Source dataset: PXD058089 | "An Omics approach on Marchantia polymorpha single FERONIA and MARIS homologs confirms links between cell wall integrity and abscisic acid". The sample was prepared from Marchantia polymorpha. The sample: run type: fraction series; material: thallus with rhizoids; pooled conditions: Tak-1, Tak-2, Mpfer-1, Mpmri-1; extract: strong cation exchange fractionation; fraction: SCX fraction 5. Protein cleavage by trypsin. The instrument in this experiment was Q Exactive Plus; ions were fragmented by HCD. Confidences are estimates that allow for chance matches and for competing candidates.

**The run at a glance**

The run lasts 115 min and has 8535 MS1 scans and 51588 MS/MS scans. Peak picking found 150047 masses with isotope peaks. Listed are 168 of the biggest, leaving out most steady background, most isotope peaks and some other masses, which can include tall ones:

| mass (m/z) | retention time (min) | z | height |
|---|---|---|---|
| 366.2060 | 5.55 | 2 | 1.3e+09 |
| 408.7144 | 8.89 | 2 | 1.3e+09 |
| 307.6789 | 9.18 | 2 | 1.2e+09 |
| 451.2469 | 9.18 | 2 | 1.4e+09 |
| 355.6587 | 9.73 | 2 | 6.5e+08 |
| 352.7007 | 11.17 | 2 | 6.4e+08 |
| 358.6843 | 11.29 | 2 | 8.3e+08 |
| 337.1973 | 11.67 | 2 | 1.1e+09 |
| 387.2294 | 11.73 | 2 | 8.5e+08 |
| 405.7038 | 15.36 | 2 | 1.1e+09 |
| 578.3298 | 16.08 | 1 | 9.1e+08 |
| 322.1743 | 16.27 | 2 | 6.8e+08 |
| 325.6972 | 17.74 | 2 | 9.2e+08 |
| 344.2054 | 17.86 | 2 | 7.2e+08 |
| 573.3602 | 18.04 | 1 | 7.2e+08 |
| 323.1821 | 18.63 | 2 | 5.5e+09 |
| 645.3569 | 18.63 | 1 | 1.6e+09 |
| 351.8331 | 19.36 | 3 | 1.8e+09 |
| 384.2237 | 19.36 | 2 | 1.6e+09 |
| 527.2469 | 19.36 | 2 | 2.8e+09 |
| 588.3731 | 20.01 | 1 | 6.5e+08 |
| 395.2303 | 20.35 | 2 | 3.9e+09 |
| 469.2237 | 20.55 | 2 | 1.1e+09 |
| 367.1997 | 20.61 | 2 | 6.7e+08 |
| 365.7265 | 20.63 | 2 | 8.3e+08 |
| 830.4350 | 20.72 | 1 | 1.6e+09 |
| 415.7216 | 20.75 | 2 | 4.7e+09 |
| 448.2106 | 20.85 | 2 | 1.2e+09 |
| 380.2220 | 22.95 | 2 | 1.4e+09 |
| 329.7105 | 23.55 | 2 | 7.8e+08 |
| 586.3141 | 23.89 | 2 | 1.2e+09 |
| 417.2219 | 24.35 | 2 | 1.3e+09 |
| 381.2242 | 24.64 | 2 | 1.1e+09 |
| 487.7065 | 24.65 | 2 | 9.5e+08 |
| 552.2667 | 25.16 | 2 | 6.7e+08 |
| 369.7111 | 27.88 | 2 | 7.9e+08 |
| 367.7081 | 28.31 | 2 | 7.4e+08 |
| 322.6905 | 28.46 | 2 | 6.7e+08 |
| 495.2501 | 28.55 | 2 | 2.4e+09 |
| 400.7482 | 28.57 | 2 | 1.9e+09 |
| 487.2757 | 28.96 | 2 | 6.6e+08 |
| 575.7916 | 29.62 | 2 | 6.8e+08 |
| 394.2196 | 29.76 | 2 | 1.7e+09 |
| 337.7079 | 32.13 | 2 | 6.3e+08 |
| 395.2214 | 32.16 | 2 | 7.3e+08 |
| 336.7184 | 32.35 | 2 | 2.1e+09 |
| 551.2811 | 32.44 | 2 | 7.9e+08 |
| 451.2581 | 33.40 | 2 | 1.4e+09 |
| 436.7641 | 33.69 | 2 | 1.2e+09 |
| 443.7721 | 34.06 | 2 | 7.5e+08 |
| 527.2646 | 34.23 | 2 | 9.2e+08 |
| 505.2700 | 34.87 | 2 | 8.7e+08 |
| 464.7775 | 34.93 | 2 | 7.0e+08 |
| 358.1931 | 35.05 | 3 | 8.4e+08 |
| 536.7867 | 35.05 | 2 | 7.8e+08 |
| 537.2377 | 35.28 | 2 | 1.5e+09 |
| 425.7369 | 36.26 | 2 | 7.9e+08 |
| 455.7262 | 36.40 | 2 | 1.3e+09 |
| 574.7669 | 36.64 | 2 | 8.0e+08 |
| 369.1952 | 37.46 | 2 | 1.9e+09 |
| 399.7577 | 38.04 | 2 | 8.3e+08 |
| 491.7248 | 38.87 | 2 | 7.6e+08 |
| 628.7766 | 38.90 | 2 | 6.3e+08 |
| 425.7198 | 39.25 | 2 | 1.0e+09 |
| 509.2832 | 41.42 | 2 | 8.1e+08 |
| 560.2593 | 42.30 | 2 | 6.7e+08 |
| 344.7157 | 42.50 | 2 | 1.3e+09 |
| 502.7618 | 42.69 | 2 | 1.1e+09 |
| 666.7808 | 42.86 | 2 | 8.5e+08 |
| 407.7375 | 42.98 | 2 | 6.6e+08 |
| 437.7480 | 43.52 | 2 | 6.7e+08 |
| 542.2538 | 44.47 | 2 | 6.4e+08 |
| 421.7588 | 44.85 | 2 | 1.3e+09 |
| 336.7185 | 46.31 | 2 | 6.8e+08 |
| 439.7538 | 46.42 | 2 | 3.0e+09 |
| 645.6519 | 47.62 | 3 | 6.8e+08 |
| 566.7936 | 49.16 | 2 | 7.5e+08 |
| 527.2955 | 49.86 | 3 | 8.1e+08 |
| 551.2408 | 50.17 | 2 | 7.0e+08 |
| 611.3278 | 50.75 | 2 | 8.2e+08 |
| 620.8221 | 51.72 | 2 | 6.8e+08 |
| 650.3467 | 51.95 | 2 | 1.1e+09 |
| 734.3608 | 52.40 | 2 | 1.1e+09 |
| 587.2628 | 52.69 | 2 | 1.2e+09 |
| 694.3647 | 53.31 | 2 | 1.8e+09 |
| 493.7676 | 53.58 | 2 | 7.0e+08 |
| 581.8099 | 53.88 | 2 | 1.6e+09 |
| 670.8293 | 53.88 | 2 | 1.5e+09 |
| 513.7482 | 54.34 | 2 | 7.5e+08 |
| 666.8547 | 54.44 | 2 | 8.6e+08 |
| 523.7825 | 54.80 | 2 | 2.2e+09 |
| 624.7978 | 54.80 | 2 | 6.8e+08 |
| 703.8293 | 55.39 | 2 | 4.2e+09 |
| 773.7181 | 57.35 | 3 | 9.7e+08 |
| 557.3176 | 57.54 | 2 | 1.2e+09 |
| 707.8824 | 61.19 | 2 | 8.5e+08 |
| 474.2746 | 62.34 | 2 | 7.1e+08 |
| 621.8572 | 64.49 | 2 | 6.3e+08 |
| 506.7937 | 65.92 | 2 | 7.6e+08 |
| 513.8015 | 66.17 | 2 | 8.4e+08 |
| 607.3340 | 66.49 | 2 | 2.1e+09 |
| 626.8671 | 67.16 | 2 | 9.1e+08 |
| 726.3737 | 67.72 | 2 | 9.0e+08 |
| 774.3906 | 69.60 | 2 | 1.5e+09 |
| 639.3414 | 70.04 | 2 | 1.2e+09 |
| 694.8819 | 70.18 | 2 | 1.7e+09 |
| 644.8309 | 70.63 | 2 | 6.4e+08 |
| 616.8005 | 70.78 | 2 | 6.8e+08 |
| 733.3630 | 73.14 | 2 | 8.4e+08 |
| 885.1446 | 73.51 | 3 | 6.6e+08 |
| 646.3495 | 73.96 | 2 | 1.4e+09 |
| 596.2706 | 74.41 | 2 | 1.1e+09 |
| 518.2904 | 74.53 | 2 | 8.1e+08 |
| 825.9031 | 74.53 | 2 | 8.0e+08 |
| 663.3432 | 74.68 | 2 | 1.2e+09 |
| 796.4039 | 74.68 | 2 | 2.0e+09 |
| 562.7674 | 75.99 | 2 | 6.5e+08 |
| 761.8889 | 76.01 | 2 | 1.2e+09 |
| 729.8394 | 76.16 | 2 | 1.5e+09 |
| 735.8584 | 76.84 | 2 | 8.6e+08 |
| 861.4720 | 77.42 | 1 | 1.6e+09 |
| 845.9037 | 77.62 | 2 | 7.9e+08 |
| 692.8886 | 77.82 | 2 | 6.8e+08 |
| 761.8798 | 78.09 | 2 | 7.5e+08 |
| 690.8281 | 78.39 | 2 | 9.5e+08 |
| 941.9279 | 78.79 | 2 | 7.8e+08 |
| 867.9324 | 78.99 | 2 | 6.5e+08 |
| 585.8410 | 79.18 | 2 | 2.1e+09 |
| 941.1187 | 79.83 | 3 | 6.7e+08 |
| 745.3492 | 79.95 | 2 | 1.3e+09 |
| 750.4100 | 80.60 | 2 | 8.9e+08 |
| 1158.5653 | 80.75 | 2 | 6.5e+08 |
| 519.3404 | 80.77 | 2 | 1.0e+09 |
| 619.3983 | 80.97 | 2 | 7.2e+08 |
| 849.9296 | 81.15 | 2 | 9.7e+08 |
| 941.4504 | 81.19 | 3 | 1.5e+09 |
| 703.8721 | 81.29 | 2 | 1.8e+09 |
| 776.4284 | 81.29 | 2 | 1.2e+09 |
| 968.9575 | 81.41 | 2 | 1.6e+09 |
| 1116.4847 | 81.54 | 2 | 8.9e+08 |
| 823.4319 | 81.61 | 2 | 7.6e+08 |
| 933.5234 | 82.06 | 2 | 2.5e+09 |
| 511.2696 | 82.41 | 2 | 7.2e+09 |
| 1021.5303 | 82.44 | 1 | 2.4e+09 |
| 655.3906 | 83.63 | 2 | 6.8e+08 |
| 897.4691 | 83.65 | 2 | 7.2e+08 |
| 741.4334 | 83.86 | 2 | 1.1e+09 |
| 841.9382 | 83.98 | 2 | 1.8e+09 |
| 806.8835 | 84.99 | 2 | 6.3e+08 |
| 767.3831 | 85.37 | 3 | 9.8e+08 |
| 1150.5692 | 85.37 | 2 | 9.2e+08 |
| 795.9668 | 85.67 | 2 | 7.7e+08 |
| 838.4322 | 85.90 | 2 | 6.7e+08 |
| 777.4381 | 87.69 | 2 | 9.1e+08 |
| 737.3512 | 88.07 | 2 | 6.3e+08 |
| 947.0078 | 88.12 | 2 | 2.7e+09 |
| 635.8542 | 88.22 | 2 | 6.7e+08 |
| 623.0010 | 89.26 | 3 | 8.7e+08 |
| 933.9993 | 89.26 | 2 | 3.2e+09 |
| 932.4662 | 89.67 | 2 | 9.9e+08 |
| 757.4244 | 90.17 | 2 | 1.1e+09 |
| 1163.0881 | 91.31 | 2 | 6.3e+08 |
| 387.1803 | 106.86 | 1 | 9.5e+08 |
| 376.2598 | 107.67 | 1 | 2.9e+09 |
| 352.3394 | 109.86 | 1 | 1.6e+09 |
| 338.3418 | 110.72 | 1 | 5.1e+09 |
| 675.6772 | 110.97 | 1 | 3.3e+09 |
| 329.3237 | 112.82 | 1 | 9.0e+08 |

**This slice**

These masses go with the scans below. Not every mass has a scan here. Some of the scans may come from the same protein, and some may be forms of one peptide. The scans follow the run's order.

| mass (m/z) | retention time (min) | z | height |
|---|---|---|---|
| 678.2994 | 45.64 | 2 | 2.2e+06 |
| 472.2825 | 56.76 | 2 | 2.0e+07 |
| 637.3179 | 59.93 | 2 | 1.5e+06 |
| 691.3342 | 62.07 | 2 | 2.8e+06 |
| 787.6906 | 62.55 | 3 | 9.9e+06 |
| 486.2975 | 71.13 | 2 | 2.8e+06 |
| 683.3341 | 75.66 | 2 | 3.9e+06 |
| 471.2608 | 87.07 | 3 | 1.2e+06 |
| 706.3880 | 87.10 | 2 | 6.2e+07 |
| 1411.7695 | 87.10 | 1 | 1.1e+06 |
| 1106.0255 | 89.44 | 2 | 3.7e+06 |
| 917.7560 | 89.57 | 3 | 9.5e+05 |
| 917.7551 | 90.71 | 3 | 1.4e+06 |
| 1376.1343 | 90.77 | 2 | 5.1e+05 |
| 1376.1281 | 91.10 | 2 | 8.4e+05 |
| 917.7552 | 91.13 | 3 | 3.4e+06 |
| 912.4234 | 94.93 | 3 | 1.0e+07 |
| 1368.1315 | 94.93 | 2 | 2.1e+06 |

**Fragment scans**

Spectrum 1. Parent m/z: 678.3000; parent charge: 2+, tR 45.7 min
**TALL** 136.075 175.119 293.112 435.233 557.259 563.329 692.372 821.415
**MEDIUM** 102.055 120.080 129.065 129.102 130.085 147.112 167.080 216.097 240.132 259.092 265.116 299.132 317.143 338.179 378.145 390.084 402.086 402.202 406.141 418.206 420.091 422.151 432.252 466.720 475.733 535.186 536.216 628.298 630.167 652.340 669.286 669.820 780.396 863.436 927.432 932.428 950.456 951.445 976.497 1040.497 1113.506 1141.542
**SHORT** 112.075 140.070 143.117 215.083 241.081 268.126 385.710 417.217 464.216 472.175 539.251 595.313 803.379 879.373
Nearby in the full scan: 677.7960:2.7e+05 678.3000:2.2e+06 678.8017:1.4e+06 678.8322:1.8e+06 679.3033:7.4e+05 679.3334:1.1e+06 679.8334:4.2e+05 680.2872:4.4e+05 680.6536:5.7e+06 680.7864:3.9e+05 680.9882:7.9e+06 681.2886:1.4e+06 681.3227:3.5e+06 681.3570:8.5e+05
Fragment matches: y1+ +R (175.119), y2+ +Y (338.179), y3+ +P (435.233), y4+ +K (563.329), y5+ +E (692.372), y6+ +E (821.415), y7+ +E (950.456), y7++ (475.733), y8+ +Y (1113.506), y8++ (557.259), b3+ +[Gln->pyro-Glu]-QMY (406.141), b4+ +E (535.186), y3-NH3+ (418.206), y6-H2O++ (402.202), y7-H2O++ (466.720), a2+ (215.083), a3+ (378.145), precursor-H2O++ (669.286), internal EE-H2O (241.081), internal EE (259.092), internal YE-CO (265.116), internal YE (293.112), internal YEE (422.151), immonium E (102.055), immonium Y (136.075)
Rank 1: [Gln->pyro-Glu]-QMYEEEKPYR
Confidence in the match: near certain
Further peaks fit a co-eluting peptide: TNTLM[Oxidation]QGYSGIR [z=2] - b2+ (216.097), b3+ (317.143), y4+ (432.252), y6+ (652.340), y7+ (780.396), y8+ (927.432)

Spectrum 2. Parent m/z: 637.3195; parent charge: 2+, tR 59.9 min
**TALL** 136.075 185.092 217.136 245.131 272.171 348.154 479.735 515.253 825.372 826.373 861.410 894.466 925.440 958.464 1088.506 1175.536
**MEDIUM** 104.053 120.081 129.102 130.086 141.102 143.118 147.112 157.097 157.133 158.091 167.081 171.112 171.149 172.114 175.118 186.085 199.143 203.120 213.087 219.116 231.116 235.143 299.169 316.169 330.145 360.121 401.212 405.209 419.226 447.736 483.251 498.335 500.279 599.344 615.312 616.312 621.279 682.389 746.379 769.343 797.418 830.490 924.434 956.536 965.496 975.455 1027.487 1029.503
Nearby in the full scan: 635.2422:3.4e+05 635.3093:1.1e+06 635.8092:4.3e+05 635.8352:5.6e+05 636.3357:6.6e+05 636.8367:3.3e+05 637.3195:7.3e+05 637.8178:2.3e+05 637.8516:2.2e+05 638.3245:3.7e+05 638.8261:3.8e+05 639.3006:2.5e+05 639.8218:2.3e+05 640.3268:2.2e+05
Fragment matches: y1+ +R (175.118), y2+ +P (272.171), y3+ +E (401.212), y4+ +V (500.279), y5+ +V (599.344), y6+ +M[Oxidation] (746.379), y7+ +D (861.410), y8+ +P (958.464), y8++ (479.735), y9+ +A (1029.503), y9++ (515.253), b2+ +ML (245.131), b3+ +A (316.169), y1-NH3+ (158.091), y4-NH3+ (483.251), y6-CH4SO+ (682.389), y7-CH4SO+ (797.418), y8-CH4SO+ (894.466), y8-CH4SO++ (447.736), y9-CH4SO+ (965.496), a2+ (217.136), internal VV-CO (171.149), internal PD-CO (185.092), internal VV (199.143), internal PD (213.087), internal PDM[Oxidation] (360.121), immonium M (104.053)
Rank 1: MLAPDM[Oxidation]VVEPR
Confidence in the match: near certain

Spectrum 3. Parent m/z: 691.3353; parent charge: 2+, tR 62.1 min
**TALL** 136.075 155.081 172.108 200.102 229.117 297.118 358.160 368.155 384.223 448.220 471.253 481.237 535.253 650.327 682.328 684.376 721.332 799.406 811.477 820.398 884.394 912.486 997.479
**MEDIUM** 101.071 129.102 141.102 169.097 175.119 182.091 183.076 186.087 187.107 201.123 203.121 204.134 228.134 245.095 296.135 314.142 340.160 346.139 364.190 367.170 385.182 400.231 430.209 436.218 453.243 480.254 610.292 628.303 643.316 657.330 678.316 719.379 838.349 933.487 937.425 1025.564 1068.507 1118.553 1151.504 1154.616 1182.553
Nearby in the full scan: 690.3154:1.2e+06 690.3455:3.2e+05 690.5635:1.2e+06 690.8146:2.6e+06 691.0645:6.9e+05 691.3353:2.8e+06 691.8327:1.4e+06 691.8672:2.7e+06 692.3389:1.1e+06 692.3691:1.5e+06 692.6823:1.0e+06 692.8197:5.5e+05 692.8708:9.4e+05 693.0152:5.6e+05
Fragment matches: y2+ +GK (204.134), y4+ +PM[Oxidation] (448.220), y5+ +S (535.253), y6+ +W (721.332), y7+ +Y (884.394), y8+ +L (997.479), y9+ +A (1068.507), y10+ +N (1182.553), b2+ +QA (200.102), b3+ +N (314.142), b4+ +A (385.182), y1-H2O+ (129.102), y2-NH3+ (187.107), y4-CH4SO+ (384.223), y4-H2O+ (430.209), y5-CH4SO+ (471.253), y6-CH4SO+ (657.330), y7-CH4SO+ (820.398), y10-CH4SO+ (1118.553), b2-H2O+ (182.091), b2-NH3+ (183.076), b3-H2O+ (296.135), b3-NH3+ (297.118), b4-H2O+ (367.170), b4-NH3+ (368.155), b5-H2O+ (480.254), b5-NH3+ (481.237), b6-H2O+ (643.316), a1+ (101.071), a2+ (172.108), precursor-H2O++ (682.328), internal AN (186.087), internal PM[Oxidation] (245.095), immonium Y (136.075)
Rank 1: QANALYWSPM[Oxidation]GK
Confidence in the match: near certain

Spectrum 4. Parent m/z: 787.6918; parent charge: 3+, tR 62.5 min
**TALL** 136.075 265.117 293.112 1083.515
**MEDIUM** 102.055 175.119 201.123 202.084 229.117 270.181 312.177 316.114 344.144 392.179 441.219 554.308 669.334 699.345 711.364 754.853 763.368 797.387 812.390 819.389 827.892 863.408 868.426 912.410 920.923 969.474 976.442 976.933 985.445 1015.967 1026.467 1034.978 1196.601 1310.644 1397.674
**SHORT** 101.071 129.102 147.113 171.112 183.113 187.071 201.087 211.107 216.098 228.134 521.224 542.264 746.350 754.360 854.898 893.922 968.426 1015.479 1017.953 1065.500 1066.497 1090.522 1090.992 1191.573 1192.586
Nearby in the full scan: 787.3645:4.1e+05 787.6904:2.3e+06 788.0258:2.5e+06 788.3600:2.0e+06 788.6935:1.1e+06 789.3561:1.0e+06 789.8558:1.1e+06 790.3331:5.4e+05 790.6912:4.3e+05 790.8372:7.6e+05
Fragment matches: y1+ +R (175.119), y2+ +H (312.177), y3+ +E (441.219), y4+ +L (554.308), y5+ +D (669.334), y6+ +Q (797.387), y7+ +A (868.426), y8+ +T (969.474), y9+ +N (1083.515), y9++ (542.264), y10+ +I (1196.601), y11+ +N (1310.644), y12+ +S (1397.674), y12++ (699.345), y13++ +Q (763.368), y14++ +E (827.892), y15++ +A (863.408), y16++ +D (920.923), y17++ +E (985.445), y18++ +V (1034.978), b2+ +YE (293.112), b3+ +V (392.179), b4+ +E (521.224), y9-H2O+ (1065.500), y9-NH3+ (1066.497), y13-H2O++ (754.360), y13-NH3++ (754.853), y15-NH3++ (854.898), y16-NH3++ (912.410), y17-H2O++ (976.442), y17-NH3++ (976.933), y18-NH3++ (1026.467), y19-NH3++ (1090.992), a2+ (265.117), internal DA (187.071), internal AE (201.087), internal EV-CO (201.123), internal EV-H2O (211.107), internal QS (216.098), internal NI (228.134), internal EV (229.117), internal EDA (316.114), internal VED (344.144), immonium Q (101.071), immonium E (102.055), immonium Y (136.075)
Rank 1: YEVEDAEQSNINTAQDLEHR
Confidence in the match: near certain

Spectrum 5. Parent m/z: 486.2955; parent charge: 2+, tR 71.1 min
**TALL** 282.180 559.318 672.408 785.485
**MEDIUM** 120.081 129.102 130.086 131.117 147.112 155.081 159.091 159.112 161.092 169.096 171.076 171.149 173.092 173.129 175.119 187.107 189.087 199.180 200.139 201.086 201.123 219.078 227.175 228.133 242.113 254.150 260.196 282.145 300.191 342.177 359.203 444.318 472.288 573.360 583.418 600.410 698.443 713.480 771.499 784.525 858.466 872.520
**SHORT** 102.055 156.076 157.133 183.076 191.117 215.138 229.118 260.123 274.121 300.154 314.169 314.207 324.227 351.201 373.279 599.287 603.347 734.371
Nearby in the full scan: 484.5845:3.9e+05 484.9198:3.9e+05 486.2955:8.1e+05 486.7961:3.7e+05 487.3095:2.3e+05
Fragment matches: y1+ +R (175.119), y3+ +PS (359.203), y4+ +I (472.288), y5+ +S (559.318), y6+ +I (672.408), y7+ +L (785.485), y8+ +S (872.520), b2+ +VS (187.107), b3+ +L (300.191), y3-NH3+ (342.177), y4-NH3++ (228.133), b2-H2O+ (169.096), b3-H2O+ (282.180), a2+ (159.112), internal SL-CO (173.129), internal LI-CO (199.180), internal SL (201.123), internal LI (227.175), internal SLI (314.207)
Rank 1: VSLISIPSR
Confidence in the match: very likely

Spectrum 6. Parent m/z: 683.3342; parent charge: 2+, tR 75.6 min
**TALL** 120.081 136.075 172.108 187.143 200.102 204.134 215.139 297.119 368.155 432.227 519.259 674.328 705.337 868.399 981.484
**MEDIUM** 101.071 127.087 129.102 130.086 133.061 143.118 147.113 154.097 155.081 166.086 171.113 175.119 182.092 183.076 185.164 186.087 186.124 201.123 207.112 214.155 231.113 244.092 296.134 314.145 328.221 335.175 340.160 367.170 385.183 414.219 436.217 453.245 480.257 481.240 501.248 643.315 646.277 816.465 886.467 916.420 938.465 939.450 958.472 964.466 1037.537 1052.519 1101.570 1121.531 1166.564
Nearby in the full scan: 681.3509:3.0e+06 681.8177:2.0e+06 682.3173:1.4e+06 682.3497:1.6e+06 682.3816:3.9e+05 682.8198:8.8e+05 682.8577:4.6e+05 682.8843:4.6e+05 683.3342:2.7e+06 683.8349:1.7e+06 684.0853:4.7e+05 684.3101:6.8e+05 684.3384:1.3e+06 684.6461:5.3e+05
Against scan 3, this peptide measures about 16.00 Da lighter. Shared peaks include that scan's b2+, b3+, b4+ and y2+. Moved by the same mass: scan 3's y4+ to 432.227, y5+ to 519.259, y6+ to 705.337, y7+ to 868.399, y8+ to 981.484.
Fragment matches: y1+ +K (147.113), y2+ +G (204.134), y3+ +M (335.175), y4+ +P (432.227), y5+ +S (519.259), y6+ +W (705.337), y7+ +Y (868.399), y8+ +L (981.484), y9+ +A (1052.519), y10+ +N (1166.564), b2+ +QA (200.102), b3+ +N (314.145), b4+ +A (385.183), y1-H2O+ (129.102), y1-NH3+ (130.086), y2-H2O+ (186.124), y4-H2O+ (414.219), y5-H2O+ (501.248), y8-NH3+ (964.466), b2-H2O+ (182.092), b2-NH3+ (183.076), b3-H2O+ (296.134), b3-NH3+ (297.119), b4-H2O+ (367.170), b4-NH3+ (368.155), b5-H2O+ (480.257), b5-NH3+ (481.240), b6-H2O+ (643.315), a1+ (101.071), a2+ (172.108), precursor-H2O++ (674.328), internal AN (186.087), immonium Y (136.075)
Rank 1: QANALYWSPMGK
Confidence in the match: near certain

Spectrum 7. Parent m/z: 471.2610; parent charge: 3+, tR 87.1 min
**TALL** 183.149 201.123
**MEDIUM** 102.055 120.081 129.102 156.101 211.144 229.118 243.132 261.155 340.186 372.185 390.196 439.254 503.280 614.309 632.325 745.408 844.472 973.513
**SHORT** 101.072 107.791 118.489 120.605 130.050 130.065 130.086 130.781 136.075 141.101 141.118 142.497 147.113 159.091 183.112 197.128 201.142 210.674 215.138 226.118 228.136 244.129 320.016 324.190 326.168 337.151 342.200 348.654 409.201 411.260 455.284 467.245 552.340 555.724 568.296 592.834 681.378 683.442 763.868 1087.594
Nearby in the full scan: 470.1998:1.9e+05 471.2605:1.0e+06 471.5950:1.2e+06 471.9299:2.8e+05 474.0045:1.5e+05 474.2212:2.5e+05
Fragment matches: y1+ +K (147.113), y2+ +N (261.155), y3+ +E (390.196), y4+ +L (503.280), y5+ +E (632.325), y6+ +L (745.408), y7+ +V (844.472), y8+ +E (973.513), b2+ +DI (229.118), b3+ +P (326.168), b4+ +I (439.254), b5+ +E (568.296), y1-H2O+ (129.102), y1-NH3+ (130.086), y2-NH3+ (244.129), y3-H2O+ (372.185), y5-H2O+ (614.309), a2+ (201.123), a4+ (411.260), internal IP-CO (183.149), internal IP (211.144), internal IE-CO (215.138), internal IE (243.132), internal IEV-H2O (324.190), internal PIE (340.186), internal IEV (342.200), internal IEVL (455.284), internal PIEVL (552.340), internal PIEVLE (681.378), immonium E (102.055)
Rank 1: DIPIEVLELENK
Confidence in the match: near certain

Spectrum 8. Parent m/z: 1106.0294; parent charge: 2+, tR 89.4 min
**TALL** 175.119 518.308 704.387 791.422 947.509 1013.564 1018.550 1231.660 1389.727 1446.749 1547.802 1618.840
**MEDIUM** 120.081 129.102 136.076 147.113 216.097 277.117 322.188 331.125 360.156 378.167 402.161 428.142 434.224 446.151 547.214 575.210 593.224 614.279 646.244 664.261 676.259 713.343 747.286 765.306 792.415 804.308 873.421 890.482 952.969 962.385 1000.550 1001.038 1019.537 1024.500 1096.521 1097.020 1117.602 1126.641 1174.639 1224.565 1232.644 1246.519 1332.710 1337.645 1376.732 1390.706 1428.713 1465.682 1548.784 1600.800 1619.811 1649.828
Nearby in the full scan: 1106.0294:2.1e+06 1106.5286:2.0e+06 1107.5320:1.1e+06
Fragment matches: y1+ +R (175.119), y2+ +F (322.188), y4+ +PV (518.308), y5+ +W (704.387), y6+ +S (791.422), y7+ +V (890.482), y8+ +G (947.509), y9+ +A (1018.550), y11+ +GV (1174.639), y12+ +G (1231.660), y13+ +T (1332.710), y14+ +G (1389.727), y15+ +G (1446.749), y16+ +T (1547.802), y17+ +A (1618.840), b3+ +GSA (216.097), b4+ +D (331.125), b5+ +D (446.151), b6+ +F (593.224), b7+ +A (664.261), b8+ +T (765.306), b5-H2O+ (428.142), b6-H2O+ (575.210), b7-H2O+ (646.244), b9-H2O+ (804.308), b11-H2O+ (962.385), precursor-H2O++ (1097.020), immonium F (120.081)
Rank 1: GSADDFATGGTGGVAGVSWPVFR
Confidence in the match: near certain

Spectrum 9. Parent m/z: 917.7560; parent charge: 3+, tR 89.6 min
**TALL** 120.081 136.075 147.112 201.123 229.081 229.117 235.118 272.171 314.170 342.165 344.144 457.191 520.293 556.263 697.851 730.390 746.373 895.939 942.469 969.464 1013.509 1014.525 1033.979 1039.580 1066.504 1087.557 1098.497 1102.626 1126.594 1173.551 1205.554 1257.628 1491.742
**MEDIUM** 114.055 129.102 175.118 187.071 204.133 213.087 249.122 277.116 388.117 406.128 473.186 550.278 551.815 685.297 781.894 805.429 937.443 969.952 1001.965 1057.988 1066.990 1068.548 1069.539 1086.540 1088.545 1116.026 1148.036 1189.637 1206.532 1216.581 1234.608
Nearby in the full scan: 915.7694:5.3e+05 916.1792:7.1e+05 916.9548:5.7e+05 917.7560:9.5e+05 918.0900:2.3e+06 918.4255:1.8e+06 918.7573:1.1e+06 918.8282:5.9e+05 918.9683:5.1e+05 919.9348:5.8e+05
Fragment matches: y1+ +R (175.118), y2+ +P (272.171), y6+ (730.390), y8+ +PD (942.469), y9+ +A (1013.509), y10+ +L (1126.594), y11+ +M (1257.628), y12++ +H (697.851), y13+ +P (1491.742), y13++ (746.373), y14++ +A (781.894), y16++ +PM (895.939), y17++ +M[Oxidation] (969.464), y18++ +E (1033.979), y19++ +E (1098.497), y20++ +V (1148.036), y21++ +D (1205.554), b1+ +[Acetyl]-A (114.055), b2+ +D (229.081), b3+ +I (342.165), b4+ +D (457.191), b5+ +V (556.263), b6+ +E (685.297), y19-CH4SO++ (1066.504), y21-CH4SO++ (1173.551), a3+ (314.170), internal DI-CO (201.123), internal PD (213.087), internal DI (229.117), internal PH (235.118), internal DID (344.144), internal EEM[Oxidation]-H2O (388.117), internal EEM[Oxidation] (406.128), internal DVEE (473.186), internal PHMLA (550.278)
Rank 1: [Acetyl]-ADIDVEEM[Oxidation]PMAPHMLAPDMVVEPR
Confidence in the match: near certain

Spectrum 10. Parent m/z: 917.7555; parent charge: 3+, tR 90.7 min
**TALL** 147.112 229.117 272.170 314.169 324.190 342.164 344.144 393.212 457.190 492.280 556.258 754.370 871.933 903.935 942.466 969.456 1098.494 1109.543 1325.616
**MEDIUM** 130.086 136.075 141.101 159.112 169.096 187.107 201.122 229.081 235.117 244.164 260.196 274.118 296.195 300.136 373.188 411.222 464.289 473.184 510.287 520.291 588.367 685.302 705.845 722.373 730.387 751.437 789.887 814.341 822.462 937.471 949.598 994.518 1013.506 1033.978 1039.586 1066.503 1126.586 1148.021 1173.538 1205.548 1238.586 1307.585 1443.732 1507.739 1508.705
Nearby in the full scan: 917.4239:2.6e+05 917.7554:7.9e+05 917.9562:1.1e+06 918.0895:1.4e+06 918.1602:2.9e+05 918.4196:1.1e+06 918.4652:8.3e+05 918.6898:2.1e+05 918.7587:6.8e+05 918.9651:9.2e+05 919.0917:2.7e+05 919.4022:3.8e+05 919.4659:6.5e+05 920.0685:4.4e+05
The same precursor as scan 9. A modification may sit on another residue here, which would move the fragments between the two sites. Shared peaks include scan 9's y8+, y9+, y10+, y17++, y18++, y19++, y20++ and y21++.
Fragment matches: y2+ +PR (272.170), y6+ (730.387), y8+ +PD (942.466), y9+ +A (1013.506), y10+ +L (1126.586), y12++ +HM[Oxidation] (705.845), y13+ +P (1507.739), y13++ (754.370), y14++ +A (789.887), y16++ +PM (903.935), y17++ +M (969.456), y18++ +E (1033.978), y19++ +E (1098.494), y20++ +V (1148.021), y21++ +D (1205.548), b2+ +[Acetyl]-AD (229.081), b3+ +I (342.164), b4+ +D (457.190), b5+ +V (556.258), b6+ +E (685.302), b7+ +E (814.341), y13-CH4SO+ (1443.732), y13-CH4SO++ (722.373), y16-CH4SO++ (871.933), y19-CH4SO++ (1066.503), y21-CH4SO++ (1173.538), a3+ (314.169), internal AP-CO (141.101), internal AP (169.096), internal DI-CO (201.122), internal DI (229.117), internal PH (235.117), internal PMA (300.136), internal DID (344.144), internal DVEE (473.184)
Rank 1: [Acetyl]-ADIDVEEMPMAPHM[Oxidation]LAPDMVVEPR
Confidence in the match: near certain

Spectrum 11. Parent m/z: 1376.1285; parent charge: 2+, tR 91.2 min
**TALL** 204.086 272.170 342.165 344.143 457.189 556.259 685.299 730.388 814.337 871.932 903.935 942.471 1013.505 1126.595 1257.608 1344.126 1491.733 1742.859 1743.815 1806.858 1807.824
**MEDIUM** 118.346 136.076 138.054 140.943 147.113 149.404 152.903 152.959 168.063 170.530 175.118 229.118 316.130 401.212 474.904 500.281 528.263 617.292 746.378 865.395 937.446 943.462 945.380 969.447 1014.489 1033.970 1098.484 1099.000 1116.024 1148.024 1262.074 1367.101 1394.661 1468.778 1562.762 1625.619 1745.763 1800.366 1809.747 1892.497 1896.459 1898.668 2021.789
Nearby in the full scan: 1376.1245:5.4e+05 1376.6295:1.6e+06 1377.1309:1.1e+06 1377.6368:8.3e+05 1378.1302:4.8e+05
Same neutral mass as scan 10, in a different charge state and at about the same time. A modification may sit on another residue here, which would move the fragments between the two sites. Recurring here: that scan's y8+, y9+, y10+, y16++, y17++, y18++, y19++ and y20++.
Fragment matches: y1+ +R (175.118), y2+ +P (272.170), y3+ +E (401.212), y4+ +V (500.281), y6+ +MV (730.388), y8+ +PD (942.471), y9+ +A (1013.505), y10+ +L (1126.595), y11+ +M (1257.608), y12+ +H (1394.661), y13+ +P (1491.733), y13++ (746.378), y14+ +A (1562.762), y16+ +PM[Oxidation] (1806.858), y16++ (903.935), y17++ +M (969.447), y18++ +E (1033.970), y19++ +E (1098.484), y20++ +V (1148.024), y22++ +ID (1262.074), b3+ +[Acetyl]-ADI (342.165), b4+ +D (457.189), b5+ +V (556.259), b6+ +E (685.299), b7+ +E (814.337), b8+ +M (945.380), b16+ (1809.747), y16-CH4SO+ (1742.859), y16-CH4SO++ (871.932), y20-CH4SO++ (1116.024), a5+ (528.263), precursor-CH4SO++ (1344.126), precursor-H2O++ (1367.101), internal DI (229.118), internal PM[Oxidation]A (316.130), internal DID (344.143)
Rank 1: [Acetyl]-ADIDVEEMPM[Oxidation]APHMLAPDMVVEPR
Confidence in the match: near certain

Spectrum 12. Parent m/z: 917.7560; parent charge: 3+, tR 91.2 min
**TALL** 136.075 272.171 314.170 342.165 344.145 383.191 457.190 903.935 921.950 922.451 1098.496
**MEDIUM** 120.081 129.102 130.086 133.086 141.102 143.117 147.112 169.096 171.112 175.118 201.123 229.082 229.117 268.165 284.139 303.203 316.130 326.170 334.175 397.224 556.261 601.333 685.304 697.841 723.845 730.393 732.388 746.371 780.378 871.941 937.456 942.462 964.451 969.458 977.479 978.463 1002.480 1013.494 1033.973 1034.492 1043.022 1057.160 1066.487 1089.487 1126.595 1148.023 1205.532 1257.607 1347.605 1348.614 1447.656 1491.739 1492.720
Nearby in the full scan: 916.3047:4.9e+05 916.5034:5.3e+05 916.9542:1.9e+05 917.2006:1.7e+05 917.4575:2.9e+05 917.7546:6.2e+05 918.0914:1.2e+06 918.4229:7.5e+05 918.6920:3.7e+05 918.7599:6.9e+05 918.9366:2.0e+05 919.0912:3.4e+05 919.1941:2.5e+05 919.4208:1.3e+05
The same precursor as scan 9, but 2 min later. A modification may sit on another residue here, which would move the fragments between the two sites. Recurring here: scan 9's y12++, y13+, y13++, y17++, y18++, y19++, y20++ and y21++.
Fragment matches: y1+ +R (175.118), y2+ +P (272.171), y6+ (730.393), y8+ +PD (942.462), y9+ +A (1013.494), y10+ +L (1126.595), y12++ +HM (697.841), y13+ +P (1491.739), y13++ (746.371), y16++ +PM[Oxidation]A (903.935), y17++ +M (969.458), y18++ +E (1033.973), y19++ +E (1098.496), y20++ +V (1148.023), y21++ +D (1205.532), b2+ +[Acetyl]-AD (229.082), b3+ +I (342.165), b4+ +D (457.190), b5+ +V (556.261), b6+ +E (685.304), y16-CH4SO++ (871.941), y17-CH4SO++ (937.456), y19-H2O++ (1089.487), a3+ (314.170), internal AP-CO (141.102), internal AP (169.096), internal DI-CO (201.123), internal DI (229.117), internal PM[Oxidation]A (316.130), internal VEP (326.170), internal DID (344.145)
Rank 1: [Acetyl]-ADIDVEEMPM[Oxidation]APHMLAPDMVVEPR
Confidence in the match: near certain

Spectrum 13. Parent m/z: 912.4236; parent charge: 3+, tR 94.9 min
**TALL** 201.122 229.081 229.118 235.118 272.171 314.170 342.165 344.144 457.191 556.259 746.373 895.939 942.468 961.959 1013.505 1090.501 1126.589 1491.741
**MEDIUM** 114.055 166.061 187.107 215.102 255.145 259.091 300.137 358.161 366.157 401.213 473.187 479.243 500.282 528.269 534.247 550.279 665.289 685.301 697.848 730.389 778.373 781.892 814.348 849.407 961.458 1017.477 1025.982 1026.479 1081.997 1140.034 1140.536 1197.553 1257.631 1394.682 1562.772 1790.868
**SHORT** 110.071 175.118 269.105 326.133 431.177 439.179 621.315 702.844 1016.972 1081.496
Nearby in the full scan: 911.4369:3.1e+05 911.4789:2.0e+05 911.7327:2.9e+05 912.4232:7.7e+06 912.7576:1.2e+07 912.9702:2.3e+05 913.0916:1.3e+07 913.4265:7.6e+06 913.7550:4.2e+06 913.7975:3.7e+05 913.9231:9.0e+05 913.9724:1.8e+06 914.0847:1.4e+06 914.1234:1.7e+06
Against scan 11, this peptide measures about 15.99 Da lighter. The peaks in common include scan 11's y8+, y9+, y10+, y11+, y12+, y13+, y13++ and y14+. Moved by the same mass, divided by the ion's charge: that scan's y16+ to 1790.868, y16++ to 895.939, y17++ to 961.458, y18++ to 1025.982, y19++ to 1090.501.
Fragment matches: y1+ +R (175.118), y2+ +P (272.171), y3+ +E (401.213), y4+ +V (500.282), y6+ +MV (730.389), y8+ +PD (942.468), y9+ +A (1013.505), y10+ +L (1126.589), y11+ +M (1257.631), y12+ +H (1394.682), y12++ (697.848), y13+ +P (1491.741), y13++ (746.373), y14+ +A (1562.772), y14++ (781.892), y16+ +PM (1790.868), y16++ (895.939), y17++ +M (961.458), y18++ +E (1025.982), y19++ +E (1090.501), y20++ +V (1140.034), y21++ +D (1197.553), b1+ +[Acetyl]-A (114.055), b2+ +D (229.081), b3+ +I (342.165), b4+ +D (457.191), b5+ +V (556.259), b6+ +E (685.301), b7+ +E (814.348), y2-NH3+ (255.145), y18-H2O++ (1016.972), y19-H2O++ (1081.496), b4-H2O+ (439.179), a3+ (314.170), internal DV-CO (187.107), internal DI-CO (201.122), internal DV (215.102), internal DI (229.118), internal PH (235.118), internal EE (259.091), internal HM (269.105), internal PMA (300.137), internal DID (344.144), internal VEE (358.161), internal PHM (366.157), internal MPMA (431.177), internal DVEE (473.187), internal PHML (479.243), internal PMAPH (534.247), internal PHMLA (550.279), internal PMAPHM (665.289), immonium H (110.071), y17++ isotope (961.959), y18-H2O++ isotope (1017.477), y18++ isotope (1026.479), y19-H2O++ isotope (1081.997), y20++ isotope (1140.536)
Rank 1: [Acetyl]-ADIDVEEMPMAPHMLAPDMVVEPR
Confidence in the match: near certain

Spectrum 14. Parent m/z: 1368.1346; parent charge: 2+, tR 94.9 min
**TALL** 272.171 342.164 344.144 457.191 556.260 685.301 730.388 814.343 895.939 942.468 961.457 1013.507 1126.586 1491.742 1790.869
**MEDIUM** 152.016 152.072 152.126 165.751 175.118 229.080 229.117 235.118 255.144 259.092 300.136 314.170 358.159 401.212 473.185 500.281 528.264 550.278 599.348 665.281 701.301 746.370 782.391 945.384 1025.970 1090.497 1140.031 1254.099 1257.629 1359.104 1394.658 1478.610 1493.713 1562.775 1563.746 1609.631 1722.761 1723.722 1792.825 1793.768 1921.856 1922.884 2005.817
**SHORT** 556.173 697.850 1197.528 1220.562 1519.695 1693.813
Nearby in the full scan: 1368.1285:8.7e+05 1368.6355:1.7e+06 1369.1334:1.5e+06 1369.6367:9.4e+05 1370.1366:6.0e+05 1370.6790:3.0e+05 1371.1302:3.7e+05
Same neutral mass as scan 13, at another charge and at about the same time. Shared peaks include scan 13's y13++, y14+, y16+, y16++, y17++, y18++, y19++ and y20++.
Fragment matches: y1+ +R (175.118), y2+ +P (272.171), y3+ +E (401.212), y4+ +V (500.281), y5+ +V (599.348), y6+ +M (730.388), y8+ +PD (942.468), y9+ +A (1013.507), y10+ +L (1126.586), y11+ +M (1257.629), y12++ +H (697.850), y13+ +P (1491.742), y13++ (746.370), y14+ +A (1562.775), y15+ +M (1693.813), y16+ +P (1790.869), y16++ (895.939), y17++ +M (961.457), y18++ +E (1025.970), y19++ +E (1090.497), y20++ +V (1140.031), y22++ +ID (1254.099), b2+ +[Acetyl]-AD (229.080), b3+ +I (342.164), b4+ +D (457.191), b5+ +V (556.260), b6+ +E (685.301), b7+ +E (814.343), b8+ +M (945.384), b13+ (1478.610), b15+ +ML (1722.761), b16+ +A (1793.768), y2-NH3+ (255.144), a3+ (314.170), a5+ (528.264), internal DI (229.117), internal PH (235.118), internal EE (259.092), internal PMA (300.136), internal DID (344.144), internal VEE (358.159), internal DVEE (473.185), internal PHMLA (550.278)
Rank 1: [Acetyl]-ADIDVEEMPMAPHMLAPDMVVEPR
Confidence in the match: near certain

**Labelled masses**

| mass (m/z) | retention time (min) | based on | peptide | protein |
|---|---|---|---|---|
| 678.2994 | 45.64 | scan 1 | [Gln->pyro-Glu]-QMYEEEKPYR | Eukaryotic translation initiation factor 3 subunit B (A0A176W7B0) |
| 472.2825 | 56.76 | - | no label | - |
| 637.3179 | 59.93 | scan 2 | MLAPDM[Oxidation]VVEPR | Eukaryotic translation initiation factor 3 subunit B (A0A176W7B0) |
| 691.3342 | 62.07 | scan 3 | QANALYWSPM[Oxidation]GK | Eukaryotic translation initiation factor 3 subunit B (A0A176W7B0) |
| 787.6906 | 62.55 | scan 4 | YEVEDAEQSNINTAQDLEHR | Eukaryotic translation initiation factor 3 subunit B (A0A176W7B0) |
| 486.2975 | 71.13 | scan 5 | VSLISIPSR | Eukaryotic translation initiation factor 3 subunit B (A0A176W7B0) |
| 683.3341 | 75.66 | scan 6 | QANALYWSPMGK | Eukaryotic translation initiation factor 3 subunit B (A0A176W7B0) |
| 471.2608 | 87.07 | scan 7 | DIPIEVLELENK | Eukaryotic translation initiation factor 3 subunit B (A0A176W7B0) |
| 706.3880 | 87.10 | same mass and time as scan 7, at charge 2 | DIPIEVLELENK | Eukaryotic translation initiation factor 3 subunit B (A0A176W7B0) |
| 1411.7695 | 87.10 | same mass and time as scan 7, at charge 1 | DIPIEVLELENK | Eukaryotic translation initiation factor 3 subunit B (A0A176W7B0) |
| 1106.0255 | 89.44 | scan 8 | GSADDFATGGTGGVAGVSWPVFR | Eukaryotic translation initiation factor 3 subunit B (A0A176W7B0) |
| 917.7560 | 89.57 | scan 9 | [Acetyl]-ADIDVEEM[Oxidation]PMAPHMLAPDMVVEPR | Eukaryotic translation initiation factor 3 subunit B (A0A176W7B0) |
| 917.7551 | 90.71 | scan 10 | [Acetyl]-ADIDVEEMPMAPHM[Oxidation]LAPDMVVEPR | Eukaryotic translation initiation factor 3 subunit B (A0A176W7B0) |
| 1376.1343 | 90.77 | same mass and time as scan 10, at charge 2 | [Acetyl]-ADIDVEEMPMAPHM[Oxidation]LAPDMVVEPR | Eukaryotic translation initiation factor 3 subunit B (A0A176W7B0) |
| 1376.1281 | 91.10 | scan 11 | [Acetyl]-ADIDVEEMPM[Oxidation]APHMLAPDMVVEPR | Eukaryotic translation initiation factor 3 subunit B (A0A176W7B0) |
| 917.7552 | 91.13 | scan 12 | [Acetyl]-ADIDVEEMPM[Oxidation]APHMLAPDMVVEPR | Eukaryotic translation initiation factor 3 subunit B (A0A176W7B0) |
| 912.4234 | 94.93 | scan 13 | [Acetyl]-ADIDVEEMPMAPHMLAPDMVVEPR | Eukaryotic translation initiation factor 3 subunit B (A0A176W7B0) |
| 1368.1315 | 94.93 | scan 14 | [Acetyl]-ADIDVEEMPMAPHMLAPDMVVEPR | Eukaryotic translation initiation factor 3 subunit B (A0A176W7B0) |

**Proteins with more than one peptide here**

- Scans 1, 2, 3, 4, 5, 6, 7, 8, 9, 10, 11, 12, 13 and 14: 8 peptides of Eukaryotic translation initiation factor 3 subunit B (AXG93_2646s1190, A0A176W7B0). These scans cover residues 2-25, 313-335, 412-420, 472-483, 535-546, 655-674 and 690-699 of its 740 residues.